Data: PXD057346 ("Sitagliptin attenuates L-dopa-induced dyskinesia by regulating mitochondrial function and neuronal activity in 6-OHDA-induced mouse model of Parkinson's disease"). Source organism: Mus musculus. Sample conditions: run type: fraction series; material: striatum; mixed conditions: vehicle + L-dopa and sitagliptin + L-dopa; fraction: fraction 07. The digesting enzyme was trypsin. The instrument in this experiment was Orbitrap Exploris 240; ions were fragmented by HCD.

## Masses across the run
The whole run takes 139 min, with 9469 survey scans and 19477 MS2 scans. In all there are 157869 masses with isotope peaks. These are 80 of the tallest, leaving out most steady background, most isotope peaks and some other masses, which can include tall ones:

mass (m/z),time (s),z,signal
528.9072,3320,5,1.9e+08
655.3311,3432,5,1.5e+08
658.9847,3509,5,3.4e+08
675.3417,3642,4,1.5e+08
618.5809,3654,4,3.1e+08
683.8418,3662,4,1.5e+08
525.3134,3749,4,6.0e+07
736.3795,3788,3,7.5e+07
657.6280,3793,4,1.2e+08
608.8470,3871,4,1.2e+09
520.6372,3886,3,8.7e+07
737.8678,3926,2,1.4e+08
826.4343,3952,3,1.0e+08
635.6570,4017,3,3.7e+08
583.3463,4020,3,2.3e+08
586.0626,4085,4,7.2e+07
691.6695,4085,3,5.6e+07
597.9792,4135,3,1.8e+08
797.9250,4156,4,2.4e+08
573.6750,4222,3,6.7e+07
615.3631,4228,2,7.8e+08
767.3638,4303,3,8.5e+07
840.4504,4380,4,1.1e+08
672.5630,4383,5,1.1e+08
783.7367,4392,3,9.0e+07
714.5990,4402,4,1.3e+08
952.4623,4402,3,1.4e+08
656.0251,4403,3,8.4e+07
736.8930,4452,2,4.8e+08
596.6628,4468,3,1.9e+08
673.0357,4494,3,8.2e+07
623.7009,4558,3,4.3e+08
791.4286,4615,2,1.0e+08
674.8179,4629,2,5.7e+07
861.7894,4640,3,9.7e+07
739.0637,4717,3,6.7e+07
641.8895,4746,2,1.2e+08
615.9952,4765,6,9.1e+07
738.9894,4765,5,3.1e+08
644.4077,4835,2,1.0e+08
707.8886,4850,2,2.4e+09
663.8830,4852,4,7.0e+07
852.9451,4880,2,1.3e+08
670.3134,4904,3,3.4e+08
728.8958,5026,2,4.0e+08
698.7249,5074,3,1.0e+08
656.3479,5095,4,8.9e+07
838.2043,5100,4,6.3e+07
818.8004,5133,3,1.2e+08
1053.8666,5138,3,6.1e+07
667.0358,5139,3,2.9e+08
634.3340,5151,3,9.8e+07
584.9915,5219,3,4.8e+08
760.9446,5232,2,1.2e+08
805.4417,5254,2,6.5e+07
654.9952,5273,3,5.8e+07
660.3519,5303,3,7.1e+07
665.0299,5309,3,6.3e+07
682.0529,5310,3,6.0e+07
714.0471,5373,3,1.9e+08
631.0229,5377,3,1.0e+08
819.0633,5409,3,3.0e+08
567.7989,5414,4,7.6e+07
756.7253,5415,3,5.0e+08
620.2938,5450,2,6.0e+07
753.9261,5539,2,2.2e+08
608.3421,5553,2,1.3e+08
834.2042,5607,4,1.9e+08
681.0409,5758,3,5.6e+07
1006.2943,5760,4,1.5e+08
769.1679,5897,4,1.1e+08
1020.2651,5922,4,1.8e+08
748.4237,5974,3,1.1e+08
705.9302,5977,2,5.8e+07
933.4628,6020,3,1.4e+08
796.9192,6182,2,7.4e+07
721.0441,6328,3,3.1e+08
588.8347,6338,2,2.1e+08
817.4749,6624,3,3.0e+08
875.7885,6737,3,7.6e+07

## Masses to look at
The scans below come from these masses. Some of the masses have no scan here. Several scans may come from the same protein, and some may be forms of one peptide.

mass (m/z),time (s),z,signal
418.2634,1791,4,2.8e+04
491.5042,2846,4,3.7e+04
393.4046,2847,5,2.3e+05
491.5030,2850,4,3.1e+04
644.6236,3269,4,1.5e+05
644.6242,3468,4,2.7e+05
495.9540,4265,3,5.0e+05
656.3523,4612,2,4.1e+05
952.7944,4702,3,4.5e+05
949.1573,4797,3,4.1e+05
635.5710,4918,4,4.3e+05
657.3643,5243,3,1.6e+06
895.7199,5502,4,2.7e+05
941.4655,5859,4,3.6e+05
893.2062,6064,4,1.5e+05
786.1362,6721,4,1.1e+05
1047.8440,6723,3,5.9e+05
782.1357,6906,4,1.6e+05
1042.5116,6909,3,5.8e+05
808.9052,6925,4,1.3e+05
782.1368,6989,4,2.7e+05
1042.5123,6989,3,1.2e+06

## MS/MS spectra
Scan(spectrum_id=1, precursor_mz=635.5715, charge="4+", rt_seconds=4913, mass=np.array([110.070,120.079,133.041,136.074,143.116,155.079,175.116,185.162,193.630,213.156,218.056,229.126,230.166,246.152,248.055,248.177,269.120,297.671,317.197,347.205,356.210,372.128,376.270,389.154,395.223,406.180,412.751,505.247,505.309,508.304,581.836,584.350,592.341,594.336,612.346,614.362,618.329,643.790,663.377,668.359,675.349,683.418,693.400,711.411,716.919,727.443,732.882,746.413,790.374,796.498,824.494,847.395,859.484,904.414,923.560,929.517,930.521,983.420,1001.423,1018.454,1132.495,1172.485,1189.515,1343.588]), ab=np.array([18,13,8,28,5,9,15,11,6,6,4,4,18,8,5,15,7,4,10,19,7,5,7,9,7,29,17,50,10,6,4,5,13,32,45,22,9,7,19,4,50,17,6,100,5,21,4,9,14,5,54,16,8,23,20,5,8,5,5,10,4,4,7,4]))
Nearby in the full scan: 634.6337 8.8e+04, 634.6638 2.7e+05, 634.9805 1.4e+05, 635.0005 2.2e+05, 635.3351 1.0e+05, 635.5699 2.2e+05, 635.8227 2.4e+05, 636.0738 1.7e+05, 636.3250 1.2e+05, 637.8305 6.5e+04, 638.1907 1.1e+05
Peptide matches:
#1 [TMT6plex]-SPPTVLVIC[Carbamidomethyl]GPGNNGGDGLVC[Carbamidomethyl]AR | 0.99
Source protein: NAD(P)H-hydrate epimerase (Naxe, Q8K4Z3)
Peak identities: 133.041 immonium C(cam), 155.079 internal-GP, 175.116 y1, 185.162 internal-VL-CO, 213.156 internal-VL, 218.056 internal-C[Carbamidomethyl]G, 229.126 y2-NH3, 230.166 tag ion, 246.152 y2, 269.120 internal-PGN, 317.197 b1, 372.128 internal-C[Carbamidomethyl]GPG, 389.154 y3-NH3, 395.223 internal-PPTV, 406.180 y3, 505.247 y4, 508.304 internal-PPTVL, 584.350 a4, 594.336 b4-H2O, 612.346 b4, 618.329 y5, 643.790 y13++, 675.349 y6, 683.418 a5, 693.400 b5-H2O, 711.411 b5, 790.374 y7, 796.498 a6, 824.494 b6, 847.395 y8, 904.414 y9, 923.560 b7, 1001.423 y10-NH3, 1018.454 y10, 1132.495 y11, 1172.485 y12-NH3, 1189.515 y12, 1343.588 y14

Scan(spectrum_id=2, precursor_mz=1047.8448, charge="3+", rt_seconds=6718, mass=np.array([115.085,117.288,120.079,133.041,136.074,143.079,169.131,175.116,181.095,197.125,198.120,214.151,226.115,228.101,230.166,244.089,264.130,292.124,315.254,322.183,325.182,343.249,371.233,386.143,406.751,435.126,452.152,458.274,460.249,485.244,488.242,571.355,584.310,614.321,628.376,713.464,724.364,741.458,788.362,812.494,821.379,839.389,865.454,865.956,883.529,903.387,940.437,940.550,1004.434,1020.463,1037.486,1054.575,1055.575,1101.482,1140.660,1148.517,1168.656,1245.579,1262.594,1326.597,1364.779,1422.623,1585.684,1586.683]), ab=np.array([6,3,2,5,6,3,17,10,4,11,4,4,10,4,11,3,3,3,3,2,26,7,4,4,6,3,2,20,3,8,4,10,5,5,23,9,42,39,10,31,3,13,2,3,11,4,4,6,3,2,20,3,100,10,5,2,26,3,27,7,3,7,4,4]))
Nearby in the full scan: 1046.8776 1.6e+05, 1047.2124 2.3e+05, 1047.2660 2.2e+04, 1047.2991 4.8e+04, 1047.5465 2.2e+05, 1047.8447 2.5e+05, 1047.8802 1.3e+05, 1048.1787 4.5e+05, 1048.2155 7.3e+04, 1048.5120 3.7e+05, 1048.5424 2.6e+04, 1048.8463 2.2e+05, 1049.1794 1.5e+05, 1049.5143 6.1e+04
Peptide matches:
#1 [TMT6plex]-LDIGLAAGDIPVQYC[Carbamidomethyl]PQPTN[Deamidated]GM[Oxidation]VYFR | 0.99
Source protein: Presequence protease, mitochondrial (Pitrm1, Q8K411)
Peak identities: 115.085 internal-AA-CO, 120.079 immonium F, 133.041 immonium C(cam), 136.074 immonium Y, 143.079 internal-AA, 169.131 internal-PV-CO, 175.116 y1, 197.125 internal-PV, 198.120 internal-PQ-CO, 226.115 internal-PQ, 230.166 tag ion, 244.089 internal-AGD, 264.130 internal-QY-CO, 292.124 internal-QY, 315.254 a1, 322.183 y2, 325.182 internal-PVQ, 343.249 b1, 386.143 internal-C[Carbamidomethyl]PQ, 452.152 internal-QYC[Carbamidomethyl], 458.274 b2, 485.244 y3, 488.242 internal-PVQY, 571.355 b3, 584.310 y4, 628.376 b4, 713.464 a5, 724.364 y6-CH4SO, 741.458 b5, 788.362 y6, 812.494 b6, 839.389 y7-CH4SO, 883.529 b7, 903.387 y7, 940.437 y8-CH4SO, 940.550 b8, 1004.434 y8, 1037.486 y9-CH4SO, 1055.575 b9, 1101.482 y9, 1140.660 a10, 1168.656 b10, 1262.594 y11-CH4SO, 1326.597 y11, 1364.779 b12, 1422.623 y12-CH4SO, 1585.684 y13-CH4SO, 1586.683 y13-CH4SO isotope

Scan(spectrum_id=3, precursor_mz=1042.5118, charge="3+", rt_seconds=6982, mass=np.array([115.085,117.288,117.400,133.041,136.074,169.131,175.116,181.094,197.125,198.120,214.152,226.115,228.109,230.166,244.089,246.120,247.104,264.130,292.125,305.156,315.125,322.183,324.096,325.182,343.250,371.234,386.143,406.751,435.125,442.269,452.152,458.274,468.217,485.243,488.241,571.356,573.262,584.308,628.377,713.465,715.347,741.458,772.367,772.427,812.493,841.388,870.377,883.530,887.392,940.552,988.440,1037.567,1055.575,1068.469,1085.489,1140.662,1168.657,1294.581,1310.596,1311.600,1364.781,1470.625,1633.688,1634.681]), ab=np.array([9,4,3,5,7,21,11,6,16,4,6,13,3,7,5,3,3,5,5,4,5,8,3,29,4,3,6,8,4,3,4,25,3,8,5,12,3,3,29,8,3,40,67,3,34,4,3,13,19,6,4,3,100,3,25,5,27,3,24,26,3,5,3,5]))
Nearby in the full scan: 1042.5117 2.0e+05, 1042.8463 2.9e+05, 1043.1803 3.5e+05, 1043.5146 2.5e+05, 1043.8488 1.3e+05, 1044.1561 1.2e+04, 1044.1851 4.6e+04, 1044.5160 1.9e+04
Compared with scan 2, the neutral mass is about 16.00 Da lighter. The peaks in common include scan 2's b8, b9, b10, b12, y1, y2, y3 and y4. Moved by the same mass: that scan's y6 to 772.367, y7 to 887.392, y8 to 988.440, y9 to 1085.489, y11 to 1310.596.
Peptide matches:
#1 [TMT6plex]-LDIGLAAGDIPVQYC[Carbamidomethyl]PQPTN[Deamidated]GMVYFR | 0.99
Source protein: Presequence protease, mitochondrial (Pitrm1, Q8K411)
Peak identities: 133.041 immonium C(cam), 136.074 immonium Y, 169.131 internal-PV-CO, 175.116 y1, 197.125 internal-PV, 198.120 internal-PQ-CO, 226.115 internal-PQ, 230.166 tag ion, 244.089 internal-AGD, 264.130 internal-QY-CO, 292.125 internal-QY, 305.156 y2-NH3, 315.125 internal-AAGD, 322.183 y2, 324.096 internal-YC[Carbamidomethyl], 325.182 internal-PVQ, 343.250 b1, 386.143 internal-C[Carbamidomethyl]PQ, 452.152 internal-QYC[Carbamidomethyl], 458.274 b2, 468.217 y3-NH3, 485.243 y3, 488.241 internal-PVQY, 571.356 b3, 584.308 y4, 628.377 b4, 713.465 a5, 715.347 y5, 741.458 b5, 772.367 y6, 812.493 b6, 883.530 b7, 887.392 y7, 940.552 b8, 988.440 y8, 1037.567 b9-H2O, 1055.575 b9, 1068.469 y9-NH3, 1085.489 y9, 1140.662 a10, 1168.657 b10, 1310.596 y11, 1311.600 y11 isotope, 1364.781 b12, 1470.625 y12, 1633.688 y13, 1634.681 y13 isotope

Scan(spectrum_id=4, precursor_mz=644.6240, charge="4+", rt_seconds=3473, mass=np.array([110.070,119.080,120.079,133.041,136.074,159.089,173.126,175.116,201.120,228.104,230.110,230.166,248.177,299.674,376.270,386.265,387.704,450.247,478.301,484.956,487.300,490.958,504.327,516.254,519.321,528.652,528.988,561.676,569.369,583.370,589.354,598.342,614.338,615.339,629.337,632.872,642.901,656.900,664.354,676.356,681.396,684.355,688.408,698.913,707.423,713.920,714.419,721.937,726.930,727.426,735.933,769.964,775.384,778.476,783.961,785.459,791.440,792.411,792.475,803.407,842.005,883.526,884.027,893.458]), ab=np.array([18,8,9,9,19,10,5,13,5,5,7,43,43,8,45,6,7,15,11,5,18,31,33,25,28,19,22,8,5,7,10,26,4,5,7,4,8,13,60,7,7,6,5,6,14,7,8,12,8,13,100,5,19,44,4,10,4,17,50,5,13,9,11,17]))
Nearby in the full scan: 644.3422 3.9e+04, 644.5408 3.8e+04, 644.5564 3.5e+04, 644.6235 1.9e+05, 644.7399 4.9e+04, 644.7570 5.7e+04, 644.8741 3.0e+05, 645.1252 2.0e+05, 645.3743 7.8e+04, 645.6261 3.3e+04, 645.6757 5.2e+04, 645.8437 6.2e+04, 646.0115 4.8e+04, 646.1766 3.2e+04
Peptide matches:
#1 [TMT6plex]-RPN[Deamidated]K[TMT6plex]PLFTGLVTQC[Carbamidomethyl]QK[TMT6plex] | 0.98
Source protein: NAD(P)H-hydrate epimerase (Naxe, Q8K4Z3)
Peak identities: 120.079 immonium F, 133.041 immonium C(cam), 173.126 internal-VT-CO, 201.120 internal-VT, 230.110 internal-TQ, 230.166 tag ion, 299.674 b3++, 376.270 y1, 386.265 b1, 478.301 b4++, 487.300 y2-NH3, 490.958 b9+++, 504.327 y2, 528.652 b10+++, 528.988 b10+++ isotope, 561.676 b11+++, 583.370 b6++, 598.342 b3, 656.900 b7++, 664.354 y3, 698.913 b8-NH3++, 707.423 b8++, 726.930 b9-H2O++, 727.426 b9-NH3++, 735.933 b9++, 775.384 y4-NH3, 783.961 b10-NH3++, 792.411 y4, 792.475 b10++, 842.005 b11++, 883.526 b12-H2O++, 884.027 b12-H2O++ isotope, 893.458 y5

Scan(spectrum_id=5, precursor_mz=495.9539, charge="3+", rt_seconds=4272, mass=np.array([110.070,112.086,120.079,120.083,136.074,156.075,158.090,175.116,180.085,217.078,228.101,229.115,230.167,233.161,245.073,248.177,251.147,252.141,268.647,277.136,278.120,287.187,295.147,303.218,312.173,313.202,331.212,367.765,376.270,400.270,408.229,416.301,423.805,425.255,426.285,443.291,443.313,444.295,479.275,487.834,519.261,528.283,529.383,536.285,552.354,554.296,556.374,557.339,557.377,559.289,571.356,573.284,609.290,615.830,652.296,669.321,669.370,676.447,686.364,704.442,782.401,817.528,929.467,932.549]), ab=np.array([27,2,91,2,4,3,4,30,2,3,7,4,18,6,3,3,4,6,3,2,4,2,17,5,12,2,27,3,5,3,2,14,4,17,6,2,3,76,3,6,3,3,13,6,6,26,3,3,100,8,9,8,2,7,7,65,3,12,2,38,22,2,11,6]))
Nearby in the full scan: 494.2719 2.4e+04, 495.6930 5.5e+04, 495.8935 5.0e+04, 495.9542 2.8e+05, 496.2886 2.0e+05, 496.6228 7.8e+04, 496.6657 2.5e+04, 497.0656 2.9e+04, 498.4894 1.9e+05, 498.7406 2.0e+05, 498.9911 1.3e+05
Peptide matches:
#1 [TMT6plex]-TILFIDEIHR | 0.99
Source protein: ATPase WRNIP1 (Wrnip1, Q91XU0)
Peak identities: 110.070 immonium H, 112.086 immonium R-NH3, 120.079 immonium F, 158.090 y1-NH3, 175.116 y1, 217.078 internal-DE-CO, 229.115 internal-ID, 230.167 tag ion, 245.073 internal-DE, 251.147 internal-IH, 268.647 y4-H2O++, 295.147 y2-NH3, 303.218 a1, 312.173 y2, 331.212 b1, 408.229 y3-NH3, 416.301 a2, 425.255 y3, 426.285 b2-H2O, 444.295 b2, 529.383 a3, 536.285 y4-H2O, 554.296 y4, 557.377 b3, 652.296 y5-NH3, 669.321 y5, 676.447 a4, 704.442 b4, 782.401 y6, 817.528 b5, 929.467 y7, 932.549 b6

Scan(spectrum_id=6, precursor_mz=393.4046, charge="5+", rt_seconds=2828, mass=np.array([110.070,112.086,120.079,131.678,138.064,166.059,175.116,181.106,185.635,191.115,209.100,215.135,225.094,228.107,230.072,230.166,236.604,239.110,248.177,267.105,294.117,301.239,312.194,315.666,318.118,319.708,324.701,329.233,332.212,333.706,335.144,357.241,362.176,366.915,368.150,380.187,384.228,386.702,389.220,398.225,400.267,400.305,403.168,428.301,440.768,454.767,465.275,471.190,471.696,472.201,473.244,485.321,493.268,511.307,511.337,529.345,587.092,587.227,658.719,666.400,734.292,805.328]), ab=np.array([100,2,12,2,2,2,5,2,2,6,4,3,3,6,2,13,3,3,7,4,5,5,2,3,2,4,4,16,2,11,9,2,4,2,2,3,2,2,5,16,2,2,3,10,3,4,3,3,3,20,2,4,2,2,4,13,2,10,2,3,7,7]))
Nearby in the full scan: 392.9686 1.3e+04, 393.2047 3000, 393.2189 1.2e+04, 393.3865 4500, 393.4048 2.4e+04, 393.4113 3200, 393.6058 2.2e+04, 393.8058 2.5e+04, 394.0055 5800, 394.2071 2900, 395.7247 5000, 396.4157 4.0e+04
Peptide matches:
#1 [TMT6plex]-VVTHELIHAFDHC[Carbamidomethyl]R | 0.99
Source protein: Mitochondrial inner membrane protease ATP23 homolog (Atp23, Q9CWQ3)
Peak identities: 110.070 immonium H, 112.086 immonium R-NH3, 120.079 immonium F, 175.116 y1, 181.106 internal-HA-CO, 209.100 internal-HA, 230.166 tag ion, 236.604 y3++, 239.110 internal-TH, 267.105 internal-HE, 294.117 y4++, 301.239 a1, 318.118 y2-NH3, 324.701 b4-H2O++, 329.233 b1, 333.706 b4++, 335.144 y2, 362.176 internal-HEL-H2O, 368.150 internal-THE, 380.187 internal-HEL, 389.220 b5-H2O++, 398.225 b5++, 400.305 a2, 403.168 y6++, 428.301 b2, 454.767 b6++, 471.190 internal-HAFD, 471.696 y7++, 472.201 y3, 493.268 internal-HELI, 511.307 b7++, 511.337 b3-H2O, 529.345 b3, 587.227 y4, 666.400 b4, 734.292 y5, 805.328 y6

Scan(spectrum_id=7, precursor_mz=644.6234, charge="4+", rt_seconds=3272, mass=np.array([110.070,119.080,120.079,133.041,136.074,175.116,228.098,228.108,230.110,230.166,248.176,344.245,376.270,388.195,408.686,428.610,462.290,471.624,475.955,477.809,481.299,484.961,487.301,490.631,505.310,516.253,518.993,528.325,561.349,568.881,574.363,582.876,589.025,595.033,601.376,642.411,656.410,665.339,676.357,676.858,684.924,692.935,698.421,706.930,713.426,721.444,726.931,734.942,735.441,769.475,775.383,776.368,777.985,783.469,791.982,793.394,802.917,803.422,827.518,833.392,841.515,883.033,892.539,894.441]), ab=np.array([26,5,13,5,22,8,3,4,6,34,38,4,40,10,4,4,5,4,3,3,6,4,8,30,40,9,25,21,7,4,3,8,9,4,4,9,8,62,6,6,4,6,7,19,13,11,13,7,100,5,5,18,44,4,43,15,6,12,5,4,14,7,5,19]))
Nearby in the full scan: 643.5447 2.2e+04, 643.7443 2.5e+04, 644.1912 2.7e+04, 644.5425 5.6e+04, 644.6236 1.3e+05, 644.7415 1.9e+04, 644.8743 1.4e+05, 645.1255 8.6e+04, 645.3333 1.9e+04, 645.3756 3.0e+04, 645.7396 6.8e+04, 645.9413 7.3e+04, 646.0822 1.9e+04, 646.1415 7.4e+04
Peptide matches:
#1 [TMT6plex]-RPNK[TMT6plex]PLFTGLVTQC[Carbamidomethyl]Q[Deamidated]K[TMT6plex] | 0.99
Source protein: NAD(P)H-hydrate epimerase (Naxe, Q8K4Z3)
Peak identities: 120.079 immonium F, 133.041 immonium C(cam), 230.110 internal-TQ, 230.166 tag ion, 376.270 y1, 471.624 b8+++, 477.809 b4++, 487.301 y2-H2O, 490.631 b9+++, 505.310 y2, 528.325 b10+++, 561.349 b11+++, 574.363 b6-NH3++, 582.876 b6++, 595.033 b12+++, 656.410 b7++, 665.339 y3, 698.421 b8-NH3++, 706.930 b8++, 726.931 b9-NH3++, 735.441 b9++, 775.383 y4-H2O, 776.368 y4-NH3, 783.469 b10-NH3++, 791.982 b10++, 793.394 y4, 802.917 y12-NH3++, 803.422 y12-NH3++ isotope, 841.515 b11++, 883.033 b12-H2O++, 894.441 y5

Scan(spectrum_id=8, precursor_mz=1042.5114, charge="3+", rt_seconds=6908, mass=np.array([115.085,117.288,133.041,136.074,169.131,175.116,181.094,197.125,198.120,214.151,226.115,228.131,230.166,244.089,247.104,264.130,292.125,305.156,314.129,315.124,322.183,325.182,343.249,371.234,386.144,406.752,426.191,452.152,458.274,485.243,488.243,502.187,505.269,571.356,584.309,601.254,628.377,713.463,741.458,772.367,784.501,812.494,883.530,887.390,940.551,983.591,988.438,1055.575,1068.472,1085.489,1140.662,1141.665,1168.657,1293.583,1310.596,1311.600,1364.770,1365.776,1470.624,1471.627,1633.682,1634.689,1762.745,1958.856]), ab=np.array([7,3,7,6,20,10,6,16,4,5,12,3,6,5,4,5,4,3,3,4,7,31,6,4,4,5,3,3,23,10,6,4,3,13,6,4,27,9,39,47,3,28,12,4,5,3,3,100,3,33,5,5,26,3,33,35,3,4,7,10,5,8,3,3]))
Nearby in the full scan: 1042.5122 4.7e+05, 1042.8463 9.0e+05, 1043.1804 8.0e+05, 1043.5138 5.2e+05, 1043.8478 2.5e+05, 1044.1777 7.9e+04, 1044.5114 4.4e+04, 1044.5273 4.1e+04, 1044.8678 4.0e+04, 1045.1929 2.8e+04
Same precursor as scan 3. Shared peaks include scan 3's y4, y6, y7, y8, y9, y11, y12 and y13.
Peptide matches:
#1 [TMT6plex]-LDIGLAAGDIPVQYC[Carbamidomethyl]PQPTN[Deamidated]GMVYFR | 0.99
Source protein: Presequence protease, mitochondrial (Pitrm1, Q8K411)
Peak identities: 133.041 immonium C(cam), 136.074 immonium Y, 169.131 internal-PV-CO, 175.116 y1, 197.125 internal-PV, 198.120 internal-PQ-CO, 226.115 internal-PQ, 228.131 internal-VQ, 230.166 tag ion, 244.089 internal-AGD, 264.130 internal-QY-CO, 292.125 internal-QY, 305.156 y2-NH3, 314.129 internal-PTN[Deamidated], 315.124 internal-AAGD, 322.183 y2, 325.182 internal-PVQ, 343.249 b1, 386.144 internal-C[Carbamidomethyl]PQ, 452.152 internal-QYC[Carbamidomethyl], 458.274 b2, 485.243 y3, 488.243 internal-PVQY, 502.187 internal-PTN[Deamidated]GM, 571.356 b3, 584.309 y4, 601.254 internal-PTN[Deamidated]GMV, 628.377 b4, 713.463 a5, 741.458 b5, 772.367 y6, 784.501 a6, 812.494 b6, 883.530 b7, 887.390 y7, 940.551 b8, 988.438 y8, 1055.575 b9, 1068.472 y9-NH3, 1085.489 y9, 1140.662 a10, 1141.665 a10 isotope, 1168.657 b10, 1293.583 y11-NH3, 1310.596 y11, 1311.600 y11 isotope, 1364.770 b12, 1365.776 b12 isotope, 1470.624 y12, 1471.627 y12 isotope, 1633.682 y13, 1634.689 y13 isotope

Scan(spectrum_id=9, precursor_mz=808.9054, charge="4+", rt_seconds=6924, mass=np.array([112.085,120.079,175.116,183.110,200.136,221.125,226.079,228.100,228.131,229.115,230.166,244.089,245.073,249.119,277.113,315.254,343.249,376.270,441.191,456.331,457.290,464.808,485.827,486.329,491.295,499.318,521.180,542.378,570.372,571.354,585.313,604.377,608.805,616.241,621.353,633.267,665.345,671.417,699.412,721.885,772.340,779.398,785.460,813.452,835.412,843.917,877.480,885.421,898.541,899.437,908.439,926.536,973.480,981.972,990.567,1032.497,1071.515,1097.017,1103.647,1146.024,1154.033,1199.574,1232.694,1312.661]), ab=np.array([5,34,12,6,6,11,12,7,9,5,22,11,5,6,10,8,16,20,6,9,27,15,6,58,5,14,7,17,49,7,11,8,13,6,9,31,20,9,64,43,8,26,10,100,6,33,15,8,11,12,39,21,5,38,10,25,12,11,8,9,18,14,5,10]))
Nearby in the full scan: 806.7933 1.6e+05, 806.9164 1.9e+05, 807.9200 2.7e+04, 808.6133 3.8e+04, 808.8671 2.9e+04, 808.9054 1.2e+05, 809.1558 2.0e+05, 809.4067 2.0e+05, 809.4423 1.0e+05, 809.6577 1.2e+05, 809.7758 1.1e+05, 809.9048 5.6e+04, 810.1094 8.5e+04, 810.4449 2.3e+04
Peptide matches:
#1 [TMT6plex]-IGGLENLNETFEEDIIQSVLRPSNC[Carbamidomethyl]R | 0.99
Source protein: Wings apart-like protein homolog (Wapl, Q65Z40)
Peak identities: 112.085 immonium R-NH3, 120.079 immonium F, 175.116 y1, 200.136 internal-NL-CO, 221.125 internal-TF-CO, 226.079 internal-EN-H2O, 228.131 internal-NL, 229.115 internal-DI, 230.166 tag ion, 244.089 internal-EN, 245.073 internal-ED, 249.119 internal-TF, 277.113 internal-FE, 315.254 a1, 343.249 b1, 457.290 b3, 521.180 internal-FEED, 542.378 a4, 570.372 b4, 608.805 y10++, 616.241 y5-NH3, 633.267 y5, 665.345 y11++, 671.417 a5, 699.412 b5, 721.885 y12++, 772.340 y6-NH3, 779.398 y13++, 785.460 a6, 813.452 b6, 835.412 y14-NH3++, 843.917 y14++, 885.421 y7-NH3, 898.541 a7, 899.437 y15-H2O++, 908.439 y15++, 926.536 b7, 981.972 y16++, 1032.497 y17++, 1071.515 y9-NH3, 1097.017 y18++, 1154.033 y19++, 1199.574 y10-NH3, 1312.661 y11-NH3

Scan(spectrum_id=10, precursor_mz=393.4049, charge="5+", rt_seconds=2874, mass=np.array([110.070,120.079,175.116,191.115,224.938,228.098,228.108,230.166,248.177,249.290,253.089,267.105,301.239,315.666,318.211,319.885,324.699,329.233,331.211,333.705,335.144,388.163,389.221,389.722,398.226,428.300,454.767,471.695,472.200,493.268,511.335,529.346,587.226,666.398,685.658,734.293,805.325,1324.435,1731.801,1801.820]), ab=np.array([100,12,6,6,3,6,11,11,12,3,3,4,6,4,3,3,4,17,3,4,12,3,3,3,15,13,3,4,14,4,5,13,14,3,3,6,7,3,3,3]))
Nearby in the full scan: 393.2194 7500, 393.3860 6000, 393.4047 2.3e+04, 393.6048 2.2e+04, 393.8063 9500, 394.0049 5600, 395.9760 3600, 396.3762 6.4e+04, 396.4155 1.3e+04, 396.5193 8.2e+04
Same precursor as scan 6. Shared peaks include that scan's b6++, y1, y2, y3, y4, y5, y6 and y7++.
Peptide matches:
#1 [TMT6plex]-VVTHELIHAFDHC[Carbamidomethyl]R | 0.99
Source protein: Mitochondrial inner membrane protease ATP23 homolog (Atp23, Q9CWQ3)
Peak identities: 110.070 immonium H, 120.079 immonium F, 175.116 y1, 230.166 tag ion, 253.089 internal-DH, 267.105 internal-HE, 301.239 a1, 324.699 b4-H2O++, 329.233 b1, 333.705 b4++, 335.144 y2, 389.221 b5-H2O++, 398.226 b5++, 428.300 b2, 454.767 b6++, 471.695 y7++, 472.200 y3, 493.268 internal-HELI, 511.335 b3-H2O, 529.346 b3, 587.226 y4, 666.398 b4, 734.293 y5, 805.325 y6

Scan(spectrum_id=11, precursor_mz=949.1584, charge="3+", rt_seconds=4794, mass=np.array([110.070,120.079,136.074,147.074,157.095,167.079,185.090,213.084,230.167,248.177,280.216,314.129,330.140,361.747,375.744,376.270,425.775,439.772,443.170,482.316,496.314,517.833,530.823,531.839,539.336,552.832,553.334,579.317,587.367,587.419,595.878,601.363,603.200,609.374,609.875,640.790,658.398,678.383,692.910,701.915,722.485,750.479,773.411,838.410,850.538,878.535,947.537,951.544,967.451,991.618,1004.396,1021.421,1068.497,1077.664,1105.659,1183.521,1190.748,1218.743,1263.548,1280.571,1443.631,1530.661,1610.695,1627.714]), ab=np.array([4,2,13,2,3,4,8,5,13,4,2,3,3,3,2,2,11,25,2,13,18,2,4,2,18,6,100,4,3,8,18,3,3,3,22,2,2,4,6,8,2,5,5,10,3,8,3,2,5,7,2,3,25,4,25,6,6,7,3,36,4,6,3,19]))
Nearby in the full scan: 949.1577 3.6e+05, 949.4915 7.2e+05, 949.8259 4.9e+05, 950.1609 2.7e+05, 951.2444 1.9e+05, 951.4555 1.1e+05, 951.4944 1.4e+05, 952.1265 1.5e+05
Peptide matches:
#1 [TMT6plex]-K[TMT6plex]YQLNLPSYPDTEC[Carbamidomethyl]VYRLQ | 0.99
Source protein: NAD(P)H-hydrate epimerase (Naxe, Q8K4Z3)
Peak identities: 136.074 immonium Y, 147.074 y1, 157.095 internal-PS-CO, 167.079 internal-PS-H2O, 185.090 internal-PS, 213.084 internal-PD, 230.167 tag ion, 314.129 internal-PDT, 375.744 b2++, 439.772 b3++, 443.170 internal-PDTE, 496.314 b4++, 553.334 b5++, 579.317 y4, 587.419 b1, 601.363 b6-NH3++, 603.200 internal-PDTEC[Carbamidomethyl], 609.875 b6++, 640.790 y10++, 658.398 b7++, 678.383 y5, 692.910 b8-H2O++, 701.915 b8++, 722.485 a2, 750.479 b2, 838.410 y6, 850.538 a3, 878.535 b3, 967.451 y7, 991.618 b4, 1068.497 y8, 1077.664 a5, 1105.659 b5, 1183.521 y9, 1190.748 a6, 1218.743 b6, 1263.548 y10-NH3, 1280.571 y10, 1443.631 y11, 1530.661 y12, 1610.695 y13-NH3, 1627.714 y13

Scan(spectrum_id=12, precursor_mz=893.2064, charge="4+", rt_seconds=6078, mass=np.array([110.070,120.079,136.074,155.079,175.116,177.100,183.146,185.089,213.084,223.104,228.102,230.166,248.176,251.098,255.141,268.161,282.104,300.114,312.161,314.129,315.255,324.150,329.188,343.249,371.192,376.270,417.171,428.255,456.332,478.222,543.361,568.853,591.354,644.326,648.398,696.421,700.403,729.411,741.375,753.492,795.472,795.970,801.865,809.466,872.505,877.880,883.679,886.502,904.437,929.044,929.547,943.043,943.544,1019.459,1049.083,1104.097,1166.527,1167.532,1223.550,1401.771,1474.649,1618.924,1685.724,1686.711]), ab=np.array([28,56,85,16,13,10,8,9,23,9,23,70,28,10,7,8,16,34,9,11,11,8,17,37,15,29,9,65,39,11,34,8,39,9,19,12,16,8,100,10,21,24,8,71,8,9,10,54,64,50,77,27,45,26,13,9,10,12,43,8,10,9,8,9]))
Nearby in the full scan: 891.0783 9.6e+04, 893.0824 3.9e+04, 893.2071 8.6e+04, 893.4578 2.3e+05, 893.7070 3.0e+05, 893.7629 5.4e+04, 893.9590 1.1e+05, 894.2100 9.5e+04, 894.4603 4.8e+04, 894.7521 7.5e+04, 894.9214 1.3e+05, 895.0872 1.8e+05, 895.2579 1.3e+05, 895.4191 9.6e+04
Peptide matches:
#1 [TMT6plex]-LLSPIASNRLPPEPGLPDSYGFDYPTDVGPR | 0.99
Source protein: Ribonucleoprotein PTB-binding 1 (Raver1, Q9CW46)
Peak identities: 120.079 immonium F, 136.074 immonium Y, 155.079 internal-PG, 175.116 y1, 185.089 internal-SP, 213.084 internal-PD, 223.104 internal-SY-CO, 230.166 tag ion, 251.098 internal-SY, 255.141 y2-NH3, 268.161 internal-PGL, 282.104 internal-PDS-H2O, 300.114 internal-PDS, 312.161 y3-NH3, 314.129 internal-PTD, 315.255 a1, 324.150 internal-PPE, 329.188 y3, 343.249 b1, 371.192 y7++, 428.255 y4, 456.332 b2, 478.222 internal-PPEPG, 543.361 b3, 591.354 b9++, 644.326 y6, 696.421 b11++, 741.375 y7, 753.492 b5, 809.466 b13++, 886.502 b15++, 904.437 y8, 943.043 b16++, 943.544 b16++ isotope, 1019.459 y9, 1049.083 b18++, 1166.527 y10, 1167.532 y10 isotope, 1223.550 y11, 1685.724 y15

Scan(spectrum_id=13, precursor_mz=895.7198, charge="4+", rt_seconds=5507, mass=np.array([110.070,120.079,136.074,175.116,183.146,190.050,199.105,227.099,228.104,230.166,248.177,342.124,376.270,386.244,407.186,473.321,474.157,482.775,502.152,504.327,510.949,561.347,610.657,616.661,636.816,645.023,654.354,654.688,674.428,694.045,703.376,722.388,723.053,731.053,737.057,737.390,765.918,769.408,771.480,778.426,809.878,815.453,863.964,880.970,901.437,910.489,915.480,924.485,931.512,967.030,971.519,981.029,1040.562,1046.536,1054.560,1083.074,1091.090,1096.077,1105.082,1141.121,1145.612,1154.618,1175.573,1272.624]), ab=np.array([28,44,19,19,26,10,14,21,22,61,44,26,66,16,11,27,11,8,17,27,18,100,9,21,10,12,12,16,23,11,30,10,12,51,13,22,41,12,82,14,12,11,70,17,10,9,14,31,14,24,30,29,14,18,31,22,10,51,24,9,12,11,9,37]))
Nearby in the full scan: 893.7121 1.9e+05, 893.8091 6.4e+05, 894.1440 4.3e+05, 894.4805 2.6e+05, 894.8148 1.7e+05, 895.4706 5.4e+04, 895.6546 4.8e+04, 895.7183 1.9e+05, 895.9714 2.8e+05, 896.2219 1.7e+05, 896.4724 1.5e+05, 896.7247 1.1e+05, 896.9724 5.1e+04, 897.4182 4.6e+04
Peptide matches:
#1 [TMT6plex]-VLREEDSK[TMT6plex]DVMSLFTVPEDC[Carbamidomethyl]PIGQK[TMT6plex] | 0.99
Source protein: AMP deaminase 3 (Ampd3, O08739)
Peak identities: 120.079 immonium F, 199.105 internal-PE-CO, 227.099 internal-PE, 230.166 tag ion, 342.124 internal-PED, 376.270 y1, 386.244 y5++, 502.152 internal-PEDC[Carbamidomethyl], 504.327 y2, 510.949 b9+++, 561.347 y3, 616.661 b12+++, 636.816 y9++, 654.354 b13+++, 654.688 b13+++ isotope, 674.428 y4, 703.376 b14+++, 737.057 b15+++, 737.390 b15+++ isotope, 765.918 b9++, 771.480 y5, 815.453 b10++, 880.970 b11++, 915.480 b12-H2O++, 924.485 b12++, 931.512 y6, 971.519 b6, 981.029 b13++, 1046.536 y7, 1054.560 b14++, 1096.077 b15-H2O++, 1105.082 b15++, 1145.612 b16-H2O++, 1154.618 b16++, 1175.573 y8, 1272.624 y9

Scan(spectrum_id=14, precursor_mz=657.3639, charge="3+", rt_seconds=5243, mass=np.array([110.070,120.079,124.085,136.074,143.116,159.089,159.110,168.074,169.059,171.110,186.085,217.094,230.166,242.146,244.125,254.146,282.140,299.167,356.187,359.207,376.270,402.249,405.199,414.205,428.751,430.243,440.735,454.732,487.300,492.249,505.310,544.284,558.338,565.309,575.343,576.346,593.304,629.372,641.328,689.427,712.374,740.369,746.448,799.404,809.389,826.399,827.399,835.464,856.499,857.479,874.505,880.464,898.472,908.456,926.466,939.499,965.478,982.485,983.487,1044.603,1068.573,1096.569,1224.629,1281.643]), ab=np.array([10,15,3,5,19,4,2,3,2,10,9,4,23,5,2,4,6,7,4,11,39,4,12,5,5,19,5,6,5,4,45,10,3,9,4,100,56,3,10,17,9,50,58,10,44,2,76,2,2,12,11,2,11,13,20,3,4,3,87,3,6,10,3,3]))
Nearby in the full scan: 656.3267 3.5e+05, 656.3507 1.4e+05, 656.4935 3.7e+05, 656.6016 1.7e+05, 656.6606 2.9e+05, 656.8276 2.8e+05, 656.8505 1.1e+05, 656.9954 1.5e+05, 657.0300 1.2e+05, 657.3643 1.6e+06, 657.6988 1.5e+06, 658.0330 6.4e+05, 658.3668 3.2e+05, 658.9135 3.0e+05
Peptide matches:
#1 [TMT6plex]-EAYFSVGLQGIAEK[TMT6plex] | 0.99
Source protein: Presequence protease, mitochondrial (Pitrm1, Q8K411)
Peak identities: 120.079 immonium F, 136.074 immonium Y, 143.116 internal-GL-CO, 171.110 internal-GL, 186.085 internal-QG, 230.166 tag ion, 242.146 internal-LQ, 244.125 internal-SVG, 299.167 internal-GLQ, 356.187 internal-GLQG, 359.207 b1, 376.270 y1, 402.249 a2, 428.751 y6-H2O++, 430.243 b2, 487.300 y2-H2O, 505.310 y2, 558.338 y3-H2O, 565.309 a3, 576.346 y3, 593.304 b3, 689.427 y4, 712.374 a4, 740.369 b4, 746.448 y5, 799.404 a5, 809.389 b5-H2O, 827.399 b5, 856.499 y6-H2O, 857.479 y6-NH3, 874.505 y6, 898.472 a6, 908.456 b6-H2O, 926.466 b6, 965.478 b7-H2O, 983.487 b7, 1044.603 y8, 1068.573 a8, 1096.569 b8, 1224.629 b9, 1281.643 b10

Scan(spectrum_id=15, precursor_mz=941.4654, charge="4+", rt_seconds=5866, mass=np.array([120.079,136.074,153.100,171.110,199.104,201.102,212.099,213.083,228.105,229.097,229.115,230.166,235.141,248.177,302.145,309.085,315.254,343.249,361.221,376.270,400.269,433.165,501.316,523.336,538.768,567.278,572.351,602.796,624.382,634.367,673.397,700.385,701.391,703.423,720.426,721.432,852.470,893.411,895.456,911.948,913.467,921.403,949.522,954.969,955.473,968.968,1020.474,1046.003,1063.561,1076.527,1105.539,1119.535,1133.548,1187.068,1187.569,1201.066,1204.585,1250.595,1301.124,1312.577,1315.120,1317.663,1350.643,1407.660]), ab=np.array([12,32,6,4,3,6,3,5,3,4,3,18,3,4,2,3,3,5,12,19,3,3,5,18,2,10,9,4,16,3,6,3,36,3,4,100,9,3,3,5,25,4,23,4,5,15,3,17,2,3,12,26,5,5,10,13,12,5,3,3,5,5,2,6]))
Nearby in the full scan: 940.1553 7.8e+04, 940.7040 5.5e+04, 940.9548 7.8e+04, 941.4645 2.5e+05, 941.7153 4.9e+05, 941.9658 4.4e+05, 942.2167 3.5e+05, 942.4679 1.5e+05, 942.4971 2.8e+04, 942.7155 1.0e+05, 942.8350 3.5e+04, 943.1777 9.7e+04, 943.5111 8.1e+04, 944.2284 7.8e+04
Peptide matches:
#1 [TMT6plex]-IGTAEPDYGALYEGRNPGFYVEANPMPTFK[TMT6plex] | 0.99
Source protein: 1-phosphatidylinositol 4,5-bisphosphate phosphodiesterase gamma-1 (Plcg1, Q62077)
Peak identities: 120.079 immonium F, 136.074 immonium Y, 171.110 internal-PT-CO, 199.104 internal-PT, 201.102 internal-PM-CO, 212.099 internal-NP, 213.083 internal-PD, 229.097 internal-PM, 229.115 internal-VE, 230.166 tag ion, 302.145 internal-PGF, 315.254 a1, 343.249 b1, 361.221 y4++, 376.270 y1, 400.269 b2, 433.165 internal-PDYG, 501.316 b3, 523.336 y2, 572.351 b4, 624.382 y3, 673.397 a5, 701.391 b5, 703.423 y4-H2O, 721.432 y4, 852.470 y5, 895.456 b7-H2O, 911.948 b15++, 913.467 b7, 949.522 y6, 968.968 b16++, 1046.003 b18++, 1063.561 y7, 1076.527 b8, 1119.535 b19++, 1133.548 b9, 1201.066 b20++, 1204.585 b10, 1250.595 b21++, 1315.120 b22++, 1317.663 b11, 1350.643 b23++, 1407.660 b24++

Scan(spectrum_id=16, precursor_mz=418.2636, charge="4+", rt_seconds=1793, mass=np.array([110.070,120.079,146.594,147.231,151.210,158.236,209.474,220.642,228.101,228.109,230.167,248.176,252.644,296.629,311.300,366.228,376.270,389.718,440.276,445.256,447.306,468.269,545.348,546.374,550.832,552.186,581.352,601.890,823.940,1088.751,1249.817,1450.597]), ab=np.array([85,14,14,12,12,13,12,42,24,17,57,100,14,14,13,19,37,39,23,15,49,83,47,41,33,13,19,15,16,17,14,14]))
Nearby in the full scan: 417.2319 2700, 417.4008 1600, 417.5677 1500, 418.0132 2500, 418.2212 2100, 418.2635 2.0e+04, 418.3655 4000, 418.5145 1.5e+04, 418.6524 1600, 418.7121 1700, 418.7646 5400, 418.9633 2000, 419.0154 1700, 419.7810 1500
Peptide matches:
#1 [TMT6plex]-THIK[TMT6plex]DVAAK[TMT6plex] | 0.98
Source protein: Phosphatidylinositol 4-phosphate 3-kinase C2 domain-containing subunit alpha (Pik3c2a, Q61194)
Peak identities: 110.070 immonium H, 230.167 tag ion, 376.270 y1, 440.276 a2, 447.306 y2, 468.269 b2, 545.348 y6++, 581.352 b3, 601.890 y7++

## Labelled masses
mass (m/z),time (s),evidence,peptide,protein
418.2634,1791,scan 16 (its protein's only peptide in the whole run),[TMT6plex]-THIK[TMT6plex]DVAAK[TMT6plex],Pik3c2a (rests on one peptide)
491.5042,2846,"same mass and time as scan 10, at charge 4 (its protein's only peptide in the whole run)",[TMT6plex]-VVTHELIHAFDHC[Carbamidomethyl]R,Atp23 (rests on one peptide)
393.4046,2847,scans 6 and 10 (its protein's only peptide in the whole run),[TMT6plex]-VVTHELIHAFDHC[Carbamidomethyl]R,Atp23 (rests on one peptide)
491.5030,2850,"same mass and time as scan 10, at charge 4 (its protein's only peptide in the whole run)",[TMT6plex]-VVTHELIHAFDHC[Carbamidomethyl]R,Atp23 (rests on one peptide)
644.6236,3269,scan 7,[TMT6plex]-RPNK[TMT6plex]PLFTGLVTQC[Carbamidomethyl]Q[Deamidated]K[TMT6plex],Naxe
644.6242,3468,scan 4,[TMT6plex]-RPN[Deamidated]K[TMT6plex]PLFTGLVTQC[Carbamidomethyl]QK[TMT6plex],Naxe
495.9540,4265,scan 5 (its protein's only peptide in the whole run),[TMT6plex]-TILFIDEIHR,Wrnip1 (rests on one peptide)
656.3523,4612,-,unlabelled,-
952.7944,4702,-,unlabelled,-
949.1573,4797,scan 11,[TMT6plex]-K[TMT6plex]YQLNLPSYPDTEC[Carbamidomethyl]VYRLQ,Naxe
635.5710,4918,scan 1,[TMT6plex]-SPPTVLVIC[Carbamidomethyl]GPGNNGGDGLVC[Carbamidomethyl]AR,Naxe
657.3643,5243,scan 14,[TMT6plex]-EAYFSVGLQGIAEK[TMT6plex],Pitrm1
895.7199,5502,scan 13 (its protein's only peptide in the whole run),[TMT6plex]-VLREEDSK[TMT6plex]DVMSLFTVPEDC[Carbamidomethyl]PIGQK[TMT6plex],Ampd3 (rests on one peptide)
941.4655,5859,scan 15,[TMT6plex]-IGTAEPDYGALYEGRNPGFYVEANPMPTFK[TMT6plex],Plcg1
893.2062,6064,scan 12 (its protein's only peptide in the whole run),[TMT6plex]-LLSPIASNRLPPEPGLPDSYGFDYPTDVGPR,Raver1 (rests on one peptide)
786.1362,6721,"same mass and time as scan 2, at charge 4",[TMT6plex]-LDIGLAAGDIPVQYC[Carbamidomethyl]PQPTN[Deamidated]GM[Oxidation]VYFR,Pitrm1
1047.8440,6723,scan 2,[TMT6plex]-LDIGLAAGDIPVQYC[Carbamidomethyl]PQPTN[Deamidated]GM[Oxidation]VYFR,Pitrm1
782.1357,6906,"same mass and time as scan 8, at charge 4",[TMT6plex]-LDIGLAAGDIPVQYC[Carbamidomethyl]PQPTN[Deamidated]GMVYFR,Pitrm1
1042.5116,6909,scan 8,[TMT6plex]-LDIGLAAGDIPVQYC[Carbamidomethyl]PQPTN[Deamidated]GMVYFR,Pitrm1
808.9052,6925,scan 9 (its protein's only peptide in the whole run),[TMT6plex]-IGGLENLNETFEEDIIQSVLRPSNC[Carbamidomethyl]R,Wapl (rests on one peptide)
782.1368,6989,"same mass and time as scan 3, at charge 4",[TMT6plex]-LDIGLAAGDIPVQYC[Carbamidomethyl]PQPTN[Deamidated]GMVYFR,Pitrm1
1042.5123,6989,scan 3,[TMT6plex]-LDIGLAAGDIPVQYC[Carbamidomethyl]PQPTN[Deamidated]GMVYFR,Pitrm1

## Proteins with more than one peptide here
- Scans 1, 4, 7 and 11: 3 peptides of NAD(P)H-hydrate epimerase (Naxe, Q8K4Z3). These scans cover residues 101-123, 139-154 and 264-282 of its 282 residues.
- Scans 2, 3, 8 and 14: 2 peptides of Presequence protease, mitochondrial (Pitrm1, Q8K411). These scans cover residues 386-399 and 574-599 of its 1036 residues.